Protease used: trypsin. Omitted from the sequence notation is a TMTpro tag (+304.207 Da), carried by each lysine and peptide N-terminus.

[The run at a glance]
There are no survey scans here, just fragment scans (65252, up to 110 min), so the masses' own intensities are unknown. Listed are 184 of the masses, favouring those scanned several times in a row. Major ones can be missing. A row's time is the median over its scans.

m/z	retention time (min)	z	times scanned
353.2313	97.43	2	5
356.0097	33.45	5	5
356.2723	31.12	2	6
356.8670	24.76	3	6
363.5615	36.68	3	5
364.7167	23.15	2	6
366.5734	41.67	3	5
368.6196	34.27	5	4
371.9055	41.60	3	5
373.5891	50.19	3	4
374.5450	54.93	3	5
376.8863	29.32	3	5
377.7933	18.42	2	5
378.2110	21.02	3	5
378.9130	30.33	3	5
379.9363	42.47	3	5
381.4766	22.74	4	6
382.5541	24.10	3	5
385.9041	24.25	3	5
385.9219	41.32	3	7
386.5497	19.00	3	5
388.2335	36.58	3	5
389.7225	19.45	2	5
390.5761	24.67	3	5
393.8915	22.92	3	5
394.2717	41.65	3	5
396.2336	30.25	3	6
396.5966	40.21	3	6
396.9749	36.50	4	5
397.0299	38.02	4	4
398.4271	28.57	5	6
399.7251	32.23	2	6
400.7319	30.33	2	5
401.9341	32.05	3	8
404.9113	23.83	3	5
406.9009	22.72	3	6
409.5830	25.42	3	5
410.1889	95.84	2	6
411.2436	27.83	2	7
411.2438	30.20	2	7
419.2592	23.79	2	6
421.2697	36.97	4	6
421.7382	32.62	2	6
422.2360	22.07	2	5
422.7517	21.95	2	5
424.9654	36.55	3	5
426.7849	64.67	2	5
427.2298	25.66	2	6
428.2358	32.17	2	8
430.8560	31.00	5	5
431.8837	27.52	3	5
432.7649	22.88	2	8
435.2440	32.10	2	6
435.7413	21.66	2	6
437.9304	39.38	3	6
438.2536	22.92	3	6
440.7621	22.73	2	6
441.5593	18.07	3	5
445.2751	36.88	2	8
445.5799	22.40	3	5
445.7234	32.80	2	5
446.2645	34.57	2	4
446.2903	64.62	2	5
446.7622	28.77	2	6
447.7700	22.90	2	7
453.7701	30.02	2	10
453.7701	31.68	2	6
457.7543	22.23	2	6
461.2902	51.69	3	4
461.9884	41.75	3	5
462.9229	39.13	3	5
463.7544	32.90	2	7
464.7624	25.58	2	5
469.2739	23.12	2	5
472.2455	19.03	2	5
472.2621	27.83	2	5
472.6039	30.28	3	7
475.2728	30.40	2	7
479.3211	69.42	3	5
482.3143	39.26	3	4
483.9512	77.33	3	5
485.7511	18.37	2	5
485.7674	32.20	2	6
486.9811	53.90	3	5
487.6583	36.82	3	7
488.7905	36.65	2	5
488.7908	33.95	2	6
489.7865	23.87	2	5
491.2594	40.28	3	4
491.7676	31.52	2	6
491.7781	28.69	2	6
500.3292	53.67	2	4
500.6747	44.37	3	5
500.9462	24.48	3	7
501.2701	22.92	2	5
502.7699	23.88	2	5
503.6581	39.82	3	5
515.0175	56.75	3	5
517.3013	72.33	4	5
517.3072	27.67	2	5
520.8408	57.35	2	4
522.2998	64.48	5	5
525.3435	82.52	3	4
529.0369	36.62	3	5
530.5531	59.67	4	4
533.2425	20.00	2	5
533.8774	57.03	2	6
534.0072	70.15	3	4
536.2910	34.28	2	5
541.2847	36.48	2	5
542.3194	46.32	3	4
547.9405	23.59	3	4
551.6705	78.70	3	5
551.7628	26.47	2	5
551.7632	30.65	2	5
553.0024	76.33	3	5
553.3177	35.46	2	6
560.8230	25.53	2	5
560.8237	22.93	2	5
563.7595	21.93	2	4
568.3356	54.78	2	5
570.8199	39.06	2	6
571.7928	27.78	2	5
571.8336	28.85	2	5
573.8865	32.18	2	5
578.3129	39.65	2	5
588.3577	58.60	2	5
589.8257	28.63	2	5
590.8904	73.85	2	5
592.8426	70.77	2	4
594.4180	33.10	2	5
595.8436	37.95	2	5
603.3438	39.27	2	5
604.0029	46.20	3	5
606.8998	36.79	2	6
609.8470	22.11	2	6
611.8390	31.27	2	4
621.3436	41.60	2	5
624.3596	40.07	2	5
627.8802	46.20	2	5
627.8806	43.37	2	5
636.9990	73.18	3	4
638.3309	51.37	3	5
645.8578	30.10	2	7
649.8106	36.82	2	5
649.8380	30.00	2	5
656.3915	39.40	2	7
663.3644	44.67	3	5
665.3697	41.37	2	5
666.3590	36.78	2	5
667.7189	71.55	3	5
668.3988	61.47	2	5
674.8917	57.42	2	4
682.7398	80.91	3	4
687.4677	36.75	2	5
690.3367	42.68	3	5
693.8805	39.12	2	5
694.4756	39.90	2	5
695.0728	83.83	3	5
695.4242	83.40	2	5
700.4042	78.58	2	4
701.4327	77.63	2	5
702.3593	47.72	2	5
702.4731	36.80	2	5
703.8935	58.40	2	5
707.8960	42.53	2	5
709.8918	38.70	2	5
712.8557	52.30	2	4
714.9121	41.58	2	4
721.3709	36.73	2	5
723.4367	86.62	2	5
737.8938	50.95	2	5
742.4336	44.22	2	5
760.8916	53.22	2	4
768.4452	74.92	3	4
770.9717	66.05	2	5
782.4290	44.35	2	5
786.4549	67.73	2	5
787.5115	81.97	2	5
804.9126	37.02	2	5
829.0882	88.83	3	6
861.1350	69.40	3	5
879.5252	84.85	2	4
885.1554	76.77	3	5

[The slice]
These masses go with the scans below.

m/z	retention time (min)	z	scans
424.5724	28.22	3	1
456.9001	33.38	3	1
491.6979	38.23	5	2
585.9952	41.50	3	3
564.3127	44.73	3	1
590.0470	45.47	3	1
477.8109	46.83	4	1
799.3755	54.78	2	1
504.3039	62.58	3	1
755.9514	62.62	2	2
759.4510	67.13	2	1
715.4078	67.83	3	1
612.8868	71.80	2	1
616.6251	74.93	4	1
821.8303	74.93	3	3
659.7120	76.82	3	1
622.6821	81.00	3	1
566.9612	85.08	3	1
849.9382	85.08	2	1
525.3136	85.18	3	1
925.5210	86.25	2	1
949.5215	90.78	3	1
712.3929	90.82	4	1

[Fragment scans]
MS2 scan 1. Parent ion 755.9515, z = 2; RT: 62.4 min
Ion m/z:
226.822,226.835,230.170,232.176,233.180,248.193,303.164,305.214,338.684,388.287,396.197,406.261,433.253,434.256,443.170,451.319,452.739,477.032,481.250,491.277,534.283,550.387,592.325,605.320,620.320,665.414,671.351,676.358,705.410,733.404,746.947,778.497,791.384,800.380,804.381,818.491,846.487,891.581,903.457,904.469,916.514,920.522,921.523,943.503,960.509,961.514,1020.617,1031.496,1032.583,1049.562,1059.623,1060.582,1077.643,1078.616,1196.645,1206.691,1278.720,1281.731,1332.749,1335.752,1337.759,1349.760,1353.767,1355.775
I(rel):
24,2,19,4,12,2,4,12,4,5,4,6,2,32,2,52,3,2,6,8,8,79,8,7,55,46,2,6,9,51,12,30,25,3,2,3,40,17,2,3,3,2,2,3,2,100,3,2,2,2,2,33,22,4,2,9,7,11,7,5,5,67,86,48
Fragment assignments:
305.21	whole tag
406.26	a1
434.26	b1
451.32	y1
491.28	b2
550.39	y2
592.33	a3
620.32	b3
665.41	y3
705.41	a4
733.40	b4
746.95	parent-H2O++
778.50	y4
818.49	a5
846.49	b5
891.58	y5
943.50	b6-H2O
961.51	b6
1020.62	y6
1032.58	a7
1060.58	b7
1077.64	y7
Top hit: EGEIIDVK, 0.99
Likely interfering peptide: NDAADLGAAGGM[+15.9949]GGMGGMGGM[+15.9949]M (3+), giving b2 534.28, b3 605.32, b4 676.36, b5 791.38, b6 904.47

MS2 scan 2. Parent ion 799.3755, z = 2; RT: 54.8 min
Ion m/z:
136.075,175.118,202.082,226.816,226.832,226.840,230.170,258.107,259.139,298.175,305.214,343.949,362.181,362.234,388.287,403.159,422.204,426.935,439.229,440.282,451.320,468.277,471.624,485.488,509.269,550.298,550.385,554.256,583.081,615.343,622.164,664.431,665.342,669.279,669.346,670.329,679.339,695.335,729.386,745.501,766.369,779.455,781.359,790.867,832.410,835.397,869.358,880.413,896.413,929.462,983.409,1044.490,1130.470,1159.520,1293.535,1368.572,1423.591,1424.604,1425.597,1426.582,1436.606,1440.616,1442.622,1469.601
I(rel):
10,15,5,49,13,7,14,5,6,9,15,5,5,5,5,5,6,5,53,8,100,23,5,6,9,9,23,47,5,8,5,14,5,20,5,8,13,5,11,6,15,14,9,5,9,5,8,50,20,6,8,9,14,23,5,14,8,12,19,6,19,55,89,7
Fragment assignments:
136.08	imm Y
175.12	y1
259.14	y2-NH3
305.21	whole tag
422.20	y3-NH3
439.23	y3
440.28	a1
468.28	b1
554.26	y4
615.34	b2
669.28	y5
729.39	b3
790.87	parent-NH3++
869.36	y7
929.46	b5
983.41	y8
1044.49	b6
1130.47	y9
1159.52	b7
Top hit: YFNAEDDYTR, 0.99

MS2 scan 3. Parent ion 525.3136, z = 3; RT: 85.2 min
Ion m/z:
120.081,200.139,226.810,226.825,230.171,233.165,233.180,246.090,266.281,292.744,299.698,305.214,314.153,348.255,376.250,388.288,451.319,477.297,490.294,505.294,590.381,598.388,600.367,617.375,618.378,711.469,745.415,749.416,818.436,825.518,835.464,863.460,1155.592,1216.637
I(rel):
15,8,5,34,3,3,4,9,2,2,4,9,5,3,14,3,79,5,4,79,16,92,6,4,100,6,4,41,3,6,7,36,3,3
Fragment assignments:
120.08	imm F
246.09	int(MN)
299.70	y2++
305.21	whole tag
348.26	a1
376.25	b1
451.32	y1
477.30	a2
505.29	b2
590.38	a3
598.39	y2
600.37	b3-H2O
618.38	b3
711.47	y3
749.42	b4
825.52	y4
835.46	a5
863.46	b5
Top hit: AEIMNIFK, 0.99

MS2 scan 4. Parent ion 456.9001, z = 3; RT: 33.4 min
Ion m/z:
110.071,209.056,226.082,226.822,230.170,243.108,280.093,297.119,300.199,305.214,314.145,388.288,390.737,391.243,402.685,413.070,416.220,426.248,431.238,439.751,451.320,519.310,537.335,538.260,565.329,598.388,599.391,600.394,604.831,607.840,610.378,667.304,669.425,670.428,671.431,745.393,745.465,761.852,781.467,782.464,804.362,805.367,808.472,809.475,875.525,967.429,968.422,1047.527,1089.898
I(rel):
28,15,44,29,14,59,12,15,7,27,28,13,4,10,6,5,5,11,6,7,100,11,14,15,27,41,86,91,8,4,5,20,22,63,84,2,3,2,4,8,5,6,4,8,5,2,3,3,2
Fragment assignments: -
Top hit: not identified

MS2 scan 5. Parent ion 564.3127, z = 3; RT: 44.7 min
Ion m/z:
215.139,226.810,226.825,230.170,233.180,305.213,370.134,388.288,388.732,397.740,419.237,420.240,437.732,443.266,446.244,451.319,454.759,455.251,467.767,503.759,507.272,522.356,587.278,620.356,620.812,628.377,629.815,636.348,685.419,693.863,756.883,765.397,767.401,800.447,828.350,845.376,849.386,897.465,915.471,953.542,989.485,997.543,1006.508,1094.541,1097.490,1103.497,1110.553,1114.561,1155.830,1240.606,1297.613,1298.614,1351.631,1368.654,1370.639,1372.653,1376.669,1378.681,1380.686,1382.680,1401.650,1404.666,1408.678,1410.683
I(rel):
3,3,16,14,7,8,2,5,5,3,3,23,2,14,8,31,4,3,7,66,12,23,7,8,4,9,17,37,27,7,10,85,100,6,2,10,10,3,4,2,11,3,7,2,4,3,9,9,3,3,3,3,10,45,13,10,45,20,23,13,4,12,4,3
Fragment assignments:
305.21	whole tag
388.73	b4++
420.24	b1
437.73	b5-NH3++
446.24	b5++
451.32	y1
503.76	b6++
507.27	b2
522.36	y2
620.36	b3
620.81	b8++
636.35	y8++
685.42	y3
800.45	y4
897.47	y5-H2O
915.47	y5
989.49	b6-NH3
1006.51	b6
1240.61	b8
Top hit: DSLRDDYAK, 0.99

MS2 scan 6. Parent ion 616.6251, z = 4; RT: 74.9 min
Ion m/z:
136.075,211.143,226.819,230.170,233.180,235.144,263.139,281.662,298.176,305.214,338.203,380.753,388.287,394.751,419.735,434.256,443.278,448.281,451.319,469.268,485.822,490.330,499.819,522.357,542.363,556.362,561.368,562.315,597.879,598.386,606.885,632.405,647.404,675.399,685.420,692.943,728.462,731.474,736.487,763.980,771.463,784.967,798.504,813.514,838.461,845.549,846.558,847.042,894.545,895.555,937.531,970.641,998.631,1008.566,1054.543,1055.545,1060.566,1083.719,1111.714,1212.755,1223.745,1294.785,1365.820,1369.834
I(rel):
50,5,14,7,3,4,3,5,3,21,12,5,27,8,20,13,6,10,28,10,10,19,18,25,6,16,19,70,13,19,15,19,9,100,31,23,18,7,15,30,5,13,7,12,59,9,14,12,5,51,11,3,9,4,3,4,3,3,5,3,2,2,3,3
Fragment assignments:
136.08	imm Y
211.14	int(PL)
235.14	int(YV-CO)
263.14	int(YV)
298.18	int(PLS)
305.21	whole tag
434.26	b1
448.28	y5++
451.32	y1
490.33	int(GK)
561.37	int(AGK)
562.32	b2
598.39	y2
632.41	int(AAGK)
647.40	a3
675.40	b3
685.42	y3
692.94	y7++
728.46	y8++
763.98	y9++
784.97	b9++
798.50	y4
813.51	y10++
838.46	b4
895.56	y5
937.53	b5
1008.57	b6
Top hit: EQIYVAAGKPLSFK, 0.99
Likely interfering peptide: RVVEPLITLAK (3+), giving y2 522.36, y4 736.49, b6 998.63, b7 1111.71, b8 1212.76

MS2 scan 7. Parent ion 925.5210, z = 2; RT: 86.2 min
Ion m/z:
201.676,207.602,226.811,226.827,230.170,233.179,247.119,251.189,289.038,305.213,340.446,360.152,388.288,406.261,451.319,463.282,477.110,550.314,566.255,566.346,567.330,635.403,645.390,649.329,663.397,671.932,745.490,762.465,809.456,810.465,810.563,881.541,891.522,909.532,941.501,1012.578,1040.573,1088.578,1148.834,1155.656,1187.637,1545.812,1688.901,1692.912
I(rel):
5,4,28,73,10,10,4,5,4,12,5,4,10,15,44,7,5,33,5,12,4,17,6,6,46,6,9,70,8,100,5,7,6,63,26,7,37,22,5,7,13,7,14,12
Fragment assignments:
305.21	whole tag
360.15	int(PFD)
406.26	b1
451.32	y1
463.28	b2
550.31	b3
566.35	y2
635.40	a4
645.39	b4-H2O
663.40	b4
762.47	b5
810.47	y4
881.54	a6
891.52	b6-H2O
909.53	b6
941.50	y5
1012.58	a7
1040.57	b7
1088.58	y6
1187.64	y7
Top hit: TGSIVFMPFDK, 0.99

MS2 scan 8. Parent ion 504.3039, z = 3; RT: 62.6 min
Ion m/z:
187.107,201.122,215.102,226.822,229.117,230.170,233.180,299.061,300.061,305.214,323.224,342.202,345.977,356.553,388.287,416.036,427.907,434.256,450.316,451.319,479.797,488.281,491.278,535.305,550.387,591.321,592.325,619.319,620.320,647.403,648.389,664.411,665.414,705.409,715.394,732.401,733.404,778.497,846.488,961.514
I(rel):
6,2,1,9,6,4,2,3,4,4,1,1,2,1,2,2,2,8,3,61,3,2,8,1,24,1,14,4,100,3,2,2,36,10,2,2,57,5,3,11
Same neutral mass as scan 1, in a different charge state and at about the same time. The peaks in common include scan 1's b3, b4, b5, b6, y1, y2, y3 and y4.
Fragment assignments:
187.11	int(DV-CO)
201.12	int(ID-CO)
215.10	int(DV)
229.12	int(ID)
305.21	whole tag
342.20	int(IID)
434.26	b1
451.32	y1
491.28	b2
550.39	y2
592.33	a3
620.32	b3
647.40	y3-H2O
648.39	y3-NH3
665.41	y3
705.41	a4
715.39	b4-H2O
733.40	b4
778.50	y4
846.49	b5
961.51	b6
Top hit: EGEIIDVK, 0.99

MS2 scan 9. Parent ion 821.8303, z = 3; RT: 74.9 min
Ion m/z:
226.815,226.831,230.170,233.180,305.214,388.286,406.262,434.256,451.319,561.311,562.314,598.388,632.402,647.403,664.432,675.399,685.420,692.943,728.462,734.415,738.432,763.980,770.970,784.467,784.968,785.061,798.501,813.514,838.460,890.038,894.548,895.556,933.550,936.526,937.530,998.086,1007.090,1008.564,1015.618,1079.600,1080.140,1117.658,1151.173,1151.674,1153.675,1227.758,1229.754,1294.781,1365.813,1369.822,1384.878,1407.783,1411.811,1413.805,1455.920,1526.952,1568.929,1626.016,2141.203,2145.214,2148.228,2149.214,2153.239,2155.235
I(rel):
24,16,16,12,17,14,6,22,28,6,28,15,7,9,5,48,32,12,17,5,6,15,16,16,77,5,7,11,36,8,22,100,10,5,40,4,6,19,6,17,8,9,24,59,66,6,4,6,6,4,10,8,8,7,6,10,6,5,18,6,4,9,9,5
Same neutral mass as scan 6, at another charge and at about the same time. Shared peaks include scan 6's y2, y3, y4, y5, y7++, y8++, y9++ and y10++.
Fragment assignments:
305.21	whole tag
406.26	a1
434.26	b1
451.32	y1
562.31	b2
598.39	y2
632.40	int(AAGK)
647.40	a3
664.43	y6++
675.40	b3
685.42	y3
692.94	y7++
728.46	y8++
763.98	y9++
784.97	b9++
798.50	y4
813.51	y10++
838.46	b4
890.04	b11++
895.56	y5
933.55	b12++
937.53	b5
998.09	b13-H2O++
1007.09	b13++
1008.56	b6
1015.62	y13++
1079.60	b7
1384.88	y7
1455.92	y8
1526.95	y9
1568.93	b9
1626.02	y10
Top hit: EQIYVAAGKPLSFK, 0.99

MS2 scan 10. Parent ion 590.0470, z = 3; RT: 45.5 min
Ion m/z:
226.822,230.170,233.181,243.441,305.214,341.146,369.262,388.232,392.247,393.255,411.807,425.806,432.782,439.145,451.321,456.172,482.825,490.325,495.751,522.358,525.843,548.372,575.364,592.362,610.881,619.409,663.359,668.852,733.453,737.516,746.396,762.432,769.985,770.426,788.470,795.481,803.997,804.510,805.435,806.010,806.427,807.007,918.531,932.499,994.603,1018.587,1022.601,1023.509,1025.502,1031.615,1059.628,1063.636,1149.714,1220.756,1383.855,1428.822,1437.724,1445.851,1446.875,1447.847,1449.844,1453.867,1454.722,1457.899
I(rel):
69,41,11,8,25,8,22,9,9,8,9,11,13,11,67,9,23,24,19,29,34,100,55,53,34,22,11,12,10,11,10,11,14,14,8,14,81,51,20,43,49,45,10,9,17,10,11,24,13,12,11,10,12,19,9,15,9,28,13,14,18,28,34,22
Fragment assignments:
305.21	whole tag
369.26	b1++
425.81	b2++
451.32	y1
482.83	b3++
548.37	y2
575.36	b5++
610.88	b6++
619.41	y3
733.45	y4
737.52	b1
918.53	y6
1031.62	y7
1149.71	b5
1220.76	b6
Top hit: KLNANAPK, 0.99

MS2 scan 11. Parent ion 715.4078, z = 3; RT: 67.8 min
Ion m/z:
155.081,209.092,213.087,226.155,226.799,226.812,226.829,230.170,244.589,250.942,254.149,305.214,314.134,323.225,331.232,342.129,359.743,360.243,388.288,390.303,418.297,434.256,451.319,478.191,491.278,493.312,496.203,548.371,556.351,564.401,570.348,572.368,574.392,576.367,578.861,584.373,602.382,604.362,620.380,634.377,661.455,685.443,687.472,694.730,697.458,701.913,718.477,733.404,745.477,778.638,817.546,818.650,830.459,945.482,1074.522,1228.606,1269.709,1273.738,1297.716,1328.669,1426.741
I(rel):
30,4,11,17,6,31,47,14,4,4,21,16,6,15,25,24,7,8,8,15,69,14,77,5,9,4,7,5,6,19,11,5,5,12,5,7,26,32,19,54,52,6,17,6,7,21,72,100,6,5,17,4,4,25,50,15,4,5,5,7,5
Fragment assignments:
155.08	int(PG)
213.09	int(PD)
254.15	int(PGV)
305.21	whole tag
331.23	y3++
342.13	int(EPD)
359.74	y4++
434.26	b1
451.32	y1
491.28	b2
496.20	int(PDQ[+0.9840]PG)
564.40	y2
576.37	a3
604.36	b3
661.46	y3
718.48	y4
733.40	b4
817.55	y5
830.46	b5
945.48	b6
1074.52	b7
1228.61	b9
1426.74	b11
Top hit: EGIEPDQ[+0.9840]PGVVGPIK, 0.99

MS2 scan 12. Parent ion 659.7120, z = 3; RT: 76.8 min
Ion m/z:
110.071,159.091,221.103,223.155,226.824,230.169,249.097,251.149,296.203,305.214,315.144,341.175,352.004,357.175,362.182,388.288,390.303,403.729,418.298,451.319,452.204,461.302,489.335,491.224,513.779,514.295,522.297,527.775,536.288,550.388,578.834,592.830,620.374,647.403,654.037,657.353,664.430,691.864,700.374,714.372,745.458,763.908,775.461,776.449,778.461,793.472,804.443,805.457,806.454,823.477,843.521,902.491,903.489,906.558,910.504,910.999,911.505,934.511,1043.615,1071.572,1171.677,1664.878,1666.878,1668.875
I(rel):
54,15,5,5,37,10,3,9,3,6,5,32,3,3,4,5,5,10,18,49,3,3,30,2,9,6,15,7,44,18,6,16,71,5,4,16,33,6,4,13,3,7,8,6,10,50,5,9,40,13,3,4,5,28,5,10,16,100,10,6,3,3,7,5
Fragment assignments:
110.07	imm H
159.09	imm W
223.16	int(HL-CO)
251.15	int(HL)
305.21	whole tag
315.14	int(WQ)
357.18	int(LEN)
390.30	a1
418.30	b1
451.32	y1
452.20	int(WQH)
489.34	b2
527.78	b6-NH3++
536.29	b6++
550.39	y2
592.83	b7++
620.37	b3
647.40	y3-NH3
654.04	parent-NH3+++
657.35	b8++
664.43	y3
714.37	b9++
763.91	b10++
775.46	y4-H2O
776.45	y4-NH3
778.46	a4
793.47	y4
806.45	b4
906.56	y5
934.51	b5
1043.62	y6
1071.57	b6
1171.68	y7
Top hit: LAMWQHLENVK, 0.99

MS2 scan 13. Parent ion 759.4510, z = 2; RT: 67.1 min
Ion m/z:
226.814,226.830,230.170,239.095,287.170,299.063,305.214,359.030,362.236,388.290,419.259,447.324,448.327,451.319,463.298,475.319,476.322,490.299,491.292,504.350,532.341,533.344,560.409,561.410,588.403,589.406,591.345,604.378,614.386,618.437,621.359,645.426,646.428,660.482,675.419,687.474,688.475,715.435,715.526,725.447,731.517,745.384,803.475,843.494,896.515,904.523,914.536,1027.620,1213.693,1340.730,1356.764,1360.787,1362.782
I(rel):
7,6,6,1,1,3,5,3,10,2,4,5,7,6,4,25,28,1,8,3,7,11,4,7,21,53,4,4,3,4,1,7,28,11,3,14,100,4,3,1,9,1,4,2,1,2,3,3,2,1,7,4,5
Fragment assignments:
305.21	whole tag
451.32	y1
463.30	a1
491.29	b1
604.38	b2
614.39	y2
675.42	b3
715.44	y3
803.48	b4
843.49	y4
896.52	y5-H2O
904.52	b5
914.54	y5
1027.62	y6
Top hit: WIAQTYK, 0.90

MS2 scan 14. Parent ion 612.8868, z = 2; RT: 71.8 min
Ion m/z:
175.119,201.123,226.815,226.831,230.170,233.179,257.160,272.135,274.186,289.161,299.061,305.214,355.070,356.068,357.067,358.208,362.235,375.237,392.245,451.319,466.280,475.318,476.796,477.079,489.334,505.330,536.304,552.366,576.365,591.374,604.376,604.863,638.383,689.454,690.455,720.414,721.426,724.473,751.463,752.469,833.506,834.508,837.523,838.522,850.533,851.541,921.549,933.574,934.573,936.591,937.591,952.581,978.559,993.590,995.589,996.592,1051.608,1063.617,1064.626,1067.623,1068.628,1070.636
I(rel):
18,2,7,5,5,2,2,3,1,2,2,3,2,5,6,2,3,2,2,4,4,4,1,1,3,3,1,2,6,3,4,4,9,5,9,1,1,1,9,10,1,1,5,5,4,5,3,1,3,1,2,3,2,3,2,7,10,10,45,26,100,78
Fragment assignments:
175.12	y1
257.16	y2-NH3
274.19	y2
305.21	whole tag
358.21	y3-NH3
362.24	b1
375.24	y3
475.32	b2
604.38	parent-NH3++
638.38	b3
751.46	b4
850.53	b5
933.57	b6-H2O
Top hit: GLYLVTVR, 0.90

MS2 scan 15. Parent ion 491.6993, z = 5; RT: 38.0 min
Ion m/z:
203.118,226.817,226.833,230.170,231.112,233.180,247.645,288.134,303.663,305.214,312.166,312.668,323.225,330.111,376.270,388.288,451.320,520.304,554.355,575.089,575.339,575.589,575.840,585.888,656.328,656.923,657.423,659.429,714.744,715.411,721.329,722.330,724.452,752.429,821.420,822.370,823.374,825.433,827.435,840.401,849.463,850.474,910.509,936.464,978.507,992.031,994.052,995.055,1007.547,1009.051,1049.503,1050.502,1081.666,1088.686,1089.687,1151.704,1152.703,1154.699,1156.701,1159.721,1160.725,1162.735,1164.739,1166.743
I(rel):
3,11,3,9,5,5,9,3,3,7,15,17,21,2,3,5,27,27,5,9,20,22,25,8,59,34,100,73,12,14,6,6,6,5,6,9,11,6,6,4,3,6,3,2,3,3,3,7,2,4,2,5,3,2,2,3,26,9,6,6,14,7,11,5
Fragment assignments: -
Top hit: none found

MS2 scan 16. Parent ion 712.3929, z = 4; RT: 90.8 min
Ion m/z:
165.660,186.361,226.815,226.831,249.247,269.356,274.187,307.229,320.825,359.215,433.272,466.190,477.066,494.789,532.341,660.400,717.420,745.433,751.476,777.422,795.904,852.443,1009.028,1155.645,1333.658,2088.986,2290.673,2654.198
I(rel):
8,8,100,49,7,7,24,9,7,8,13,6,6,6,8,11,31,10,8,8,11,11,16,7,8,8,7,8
Fragment assignments:
274.19	y2
433.27	b2
532.34	b3
660.40	b4
717.42	b5
795.90	y14++
852.44	y15++
1009.03	y18++
1333.66	y12
Top hit: GAVQGIAELITRPGLMNVDFADVR, 0.90

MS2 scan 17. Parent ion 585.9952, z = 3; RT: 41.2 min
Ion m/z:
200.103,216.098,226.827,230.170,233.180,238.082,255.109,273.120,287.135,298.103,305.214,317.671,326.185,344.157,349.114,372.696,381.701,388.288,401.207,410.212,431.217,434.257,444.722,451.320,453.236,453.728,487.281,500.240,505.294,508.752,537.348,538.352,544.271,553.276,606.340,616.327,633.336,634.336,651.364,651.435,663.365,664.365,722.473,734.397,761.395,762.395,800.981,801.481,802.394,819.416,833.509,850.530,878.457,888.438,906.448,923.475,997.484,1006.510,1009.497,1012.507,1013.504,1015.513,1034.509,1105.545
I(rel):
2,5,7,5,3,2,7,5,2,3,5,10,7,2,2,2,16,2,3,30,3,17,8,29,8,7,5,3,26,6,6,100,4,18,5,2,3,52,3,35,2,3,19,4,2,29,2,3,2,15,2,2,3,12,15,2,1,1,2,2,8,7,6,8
Fragment assignments:
200.10	int(QA)
216.10	int(SQ)
255.11	int(QGS-H2O)
273.12	int(QGS)
287.14	int(SQA)
305.21	whole tag
344.16	int(GSQA)
434.26	b1
451.32	y1
487.28	b2-H2O
505.29	b2
538.35	y2
606.34	a3
616.33	b3-H2O
634.34	b3
651.44	y3
722.47	y4
734.40	a4
762.40	b4
802.39	b5-NH3
819.42	b5
833.51	y5-NH3
850.53	y5
878.46	a6
888.44	b6-H2O
906.45	b6
1006.51	a7
1034.51	b7
1105.55	b8
Top hit: EAEQGSQAISK, 0.99

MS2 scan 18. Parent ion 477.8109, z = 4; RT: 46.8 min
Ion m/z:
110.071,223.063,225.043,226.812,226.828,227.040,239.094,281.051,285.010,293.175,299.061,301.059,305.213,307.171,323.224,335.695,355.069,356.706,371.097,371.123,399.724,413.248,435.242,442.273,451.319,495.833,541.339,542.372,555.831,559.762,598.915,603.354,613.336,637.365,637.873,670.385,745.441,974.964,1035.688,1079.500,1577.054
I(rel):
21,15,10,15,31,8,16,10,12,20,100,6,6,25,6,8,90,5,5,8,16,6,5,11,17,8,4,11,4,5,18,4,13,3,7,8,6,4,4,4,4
Fragment assignments:
110.07	imm H
305.21	whole tag
307.17	b3++
356.71	b4++
413.25	b5++
451.32	y1
542.37	y4++
598.92	y5++
613.34	b3
Top hit: GNHVLTVKK, 0.70

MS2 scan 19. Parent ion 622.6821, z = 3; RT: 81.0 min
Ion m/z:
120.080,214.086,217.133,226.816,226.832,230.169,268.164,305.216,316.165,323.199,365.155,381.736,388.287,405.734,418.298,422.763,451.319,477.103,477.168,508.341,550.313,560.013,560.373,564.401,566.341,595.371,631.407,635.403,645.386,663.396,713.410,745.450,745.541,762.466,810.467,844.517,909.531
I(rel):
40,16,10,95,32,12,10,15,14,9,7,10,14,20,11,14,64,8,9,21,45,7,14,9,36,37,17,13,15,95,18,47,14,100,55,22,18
Against scan 7, this peptide measures about 16.00 Da heavier. Shared peaks include that scan's b3, b4, b5, b6, y1, y2 and y4.
Fragment assignments:
120.08	imm F
305.22	whole tag
405.73	y4++
451.32	y1
550.31	b3
566.34	y2
635.40	a4
645.39	b4-H2O
663.40	b4
713.41	y3
762.47	b5
810.47	y4
909.53	b6
Top hit: TGSIVFM[+15.9949]PFDK, 0.99

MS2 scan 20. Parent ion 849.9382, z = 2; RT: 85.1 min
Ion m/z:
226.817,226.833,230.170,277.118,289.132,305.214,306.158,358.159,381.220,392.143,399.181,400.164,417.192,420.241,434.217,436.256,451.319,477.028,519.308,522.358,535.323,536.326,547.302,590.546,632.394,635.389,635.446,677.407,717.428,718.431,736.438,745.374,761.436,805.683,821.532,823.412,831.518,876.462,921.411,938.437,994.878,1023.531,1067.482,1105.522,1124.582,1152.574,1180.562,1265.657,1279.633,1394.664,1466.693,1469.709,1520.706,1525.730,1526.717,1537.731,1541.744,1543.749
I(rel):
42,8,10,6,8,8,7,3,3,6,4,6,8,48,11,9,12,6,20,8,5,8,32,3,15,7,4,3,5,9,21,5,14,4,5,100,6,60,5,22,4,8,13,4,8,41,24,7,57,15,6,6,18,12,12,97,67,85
Fragment assignments:
277.12	int(FE)
289.13	y2-NH3
305.21	whole tag
306.16	y2
358.16	int(LED)
392.14	int(EDF)
417.19	y3-NH3
420.24	b1
434.22	y3
519.31	b2
547.30	y4
632.39	b3
761.44	b4
823.41	y6
876.46	b5
921.41	y7-NH3
938.44	y7
1023.53	b6
1067.48	y8
1124.58	a7
1152.57	b7
1180.56	y9
1265.66	b8
1279.63	y10
Top hit: DVLEDFEIQMR, 0.99

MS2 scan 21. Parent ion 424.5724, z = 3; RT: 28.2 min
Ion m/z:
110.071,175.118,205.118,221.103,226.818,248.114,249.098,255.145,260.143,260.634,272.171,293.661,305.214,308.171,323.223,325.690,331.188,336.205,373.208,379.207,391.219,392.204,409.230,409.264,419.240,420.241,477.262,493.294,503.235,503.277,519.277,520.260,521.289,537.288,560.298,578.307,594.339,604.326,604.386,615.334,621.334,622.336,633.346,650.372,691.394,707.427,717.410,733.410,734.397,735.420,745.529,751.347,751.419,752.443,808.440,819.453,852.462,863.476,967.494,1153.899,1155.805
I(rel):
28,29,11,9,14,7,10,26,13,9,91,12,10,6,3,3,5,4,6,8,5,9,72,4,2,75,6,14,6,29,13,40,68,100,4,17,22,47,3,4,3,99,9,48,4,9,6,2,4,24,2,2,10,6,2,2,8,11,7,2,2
Fragment assignments:
110.07	imm H
175.12	y1
205.12	y3++
255.15	y2-NH3
260.63	y4-NH3++
272.17	y2
305.21	whole tag
325.69	y5++
379.21	int(LQH)
391.22	y3-H2O
392.20	y3-NH3
409.23	y3
420.24	b1
493.29	a2
503.28	b2-H2O
519.28	y4-H2O
520.26	y4-NH3
521.29	b2
537.29	y4
594.34	a3
604.33	b3-H2O
622.34	b3
633.35	y5-NH3
650.37	y5
707.43	a4
717.41	b4-H2O
733.41	y6-H2O
734.40	y6-NH3
735.42	b4
751.42	y6
852.46	y7
863.48	b5
Top hit: DTTLQHPR, 0.99

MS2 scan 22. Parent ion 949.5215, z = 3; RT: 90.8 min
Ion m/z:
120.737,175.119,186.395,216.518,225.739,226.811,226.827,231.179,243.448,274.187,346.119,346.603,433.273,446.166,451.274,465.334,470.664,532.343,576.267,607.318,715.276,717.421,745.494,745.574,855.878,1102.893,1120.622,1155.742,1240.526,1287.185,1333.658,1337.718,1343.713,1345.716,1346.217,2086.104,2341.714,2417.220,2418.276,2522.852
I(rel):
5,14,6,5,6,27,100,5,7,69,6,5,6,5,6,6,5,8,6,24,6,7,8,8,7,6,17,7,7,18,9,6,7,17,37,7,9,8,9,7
Same neutral mass as scan 16, in a different charge state and at about the same time. Shared peaks include that scan's b2, b3, b5, y2 and y12.
Fragment assignments:
175.12	y1
274.19	y2
433.27	b2
532.34	b3
607.32	y5
717.42	b5
1120.62	b19++
1287.19	b22++
1333.66	y12
Top hit: GAVQGIAELITRPGLMNVDFADVR, 0.90

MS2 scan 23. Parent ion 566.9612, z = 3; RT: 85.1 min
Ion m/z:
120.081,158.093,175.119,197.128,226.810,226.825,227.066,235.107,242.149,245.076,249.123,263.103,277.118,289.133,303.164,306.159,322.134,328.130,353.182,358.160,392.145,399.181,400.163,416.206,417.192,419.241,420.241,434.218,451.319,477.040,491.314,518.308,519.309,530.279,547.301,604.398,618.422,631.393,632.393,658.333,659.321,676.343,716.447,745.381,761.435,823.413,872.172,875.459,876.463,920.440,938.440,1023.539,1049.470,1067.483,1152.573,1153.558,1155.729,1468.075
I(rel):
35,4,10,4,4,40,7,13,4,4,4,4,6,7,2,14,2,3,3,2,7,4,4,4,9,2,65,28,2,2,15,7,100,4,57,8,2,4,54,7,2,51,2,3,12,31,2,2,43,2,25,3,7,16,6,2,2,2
The same neutral mass as scan 20, at another charge and at about the same time. Recurring here: that scan's b6, b7, y2, y3, y4, y6, y7 and y8.
Fragment assignments:
120.08	imm F
158.09	y1-NH3
175.12	y1
227.07	int(ED-H2O)
235.11	int(DF-CO)
242.15	int(IQ)
245.08	int(ED)
249.12	int(FE-CO)
263.10	int(DF)
277.12	int(FE)
289.13	y2-NH3
306.16	y2
358.16	int(LED)
392.15	int(EDF)
416.21	y3-H2O
417.19	y3-NH3
420.24	b1
434.22	y3
491.31	a2
519.31	b2
530.28	y4-NH3
547.30	y4
604.40	a3
632.39	b3
658.33	y5-H2O
659.32	y5-NH3
676.34	y5
761.44	b4
823.41	y6
876.46	b5
938.44	y7
1023.54	b6
1049.47	y8-H2O
1067.48	y8
1152.57	b7
Top hit: DVLEDFEIQMR, 0.99

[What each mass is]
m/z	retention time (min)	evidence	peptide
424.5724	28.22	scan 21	DTTLQHPR
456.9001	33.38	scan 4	no label
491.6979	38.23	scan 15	no label
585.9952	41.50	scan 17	EAEQGSQAISK
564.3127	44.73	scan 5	DSLRDDYAK
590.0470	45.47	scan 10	KLNANAPK
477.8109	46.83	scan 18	GNHVLTVKK (uncertain)
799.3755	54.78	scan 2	YFNAEDDYTR
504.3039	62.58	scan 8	EGEIIDVK
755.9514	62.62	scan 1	EGEIIDVK
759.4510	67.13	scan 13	WIAQTYK
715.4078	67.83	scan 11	EGIEPDQ[+0.9840]PGVVGPIK
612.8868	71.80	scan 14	GLYLVTVR
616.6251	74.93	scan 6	EQIYVAAGKPLSFK
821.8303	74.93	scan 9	EQIYVAAGKPLSFK
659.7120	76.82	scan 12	LAMWQHLENVK
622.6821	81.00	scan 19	TGSIVFM[+15.9949]PFDK
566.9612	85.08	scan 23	DVLEDFEIQMR
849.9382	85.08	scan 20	DVLEDFEIQMR
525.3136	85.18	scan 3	AEIMNIFK
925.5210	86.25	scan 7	TGSIVFMPFDK
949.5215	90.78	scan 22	GAVQGIAELITRPGLMNVDFADVR
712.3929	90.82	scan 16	GAVQGIAELITRPGLMNVDFADVR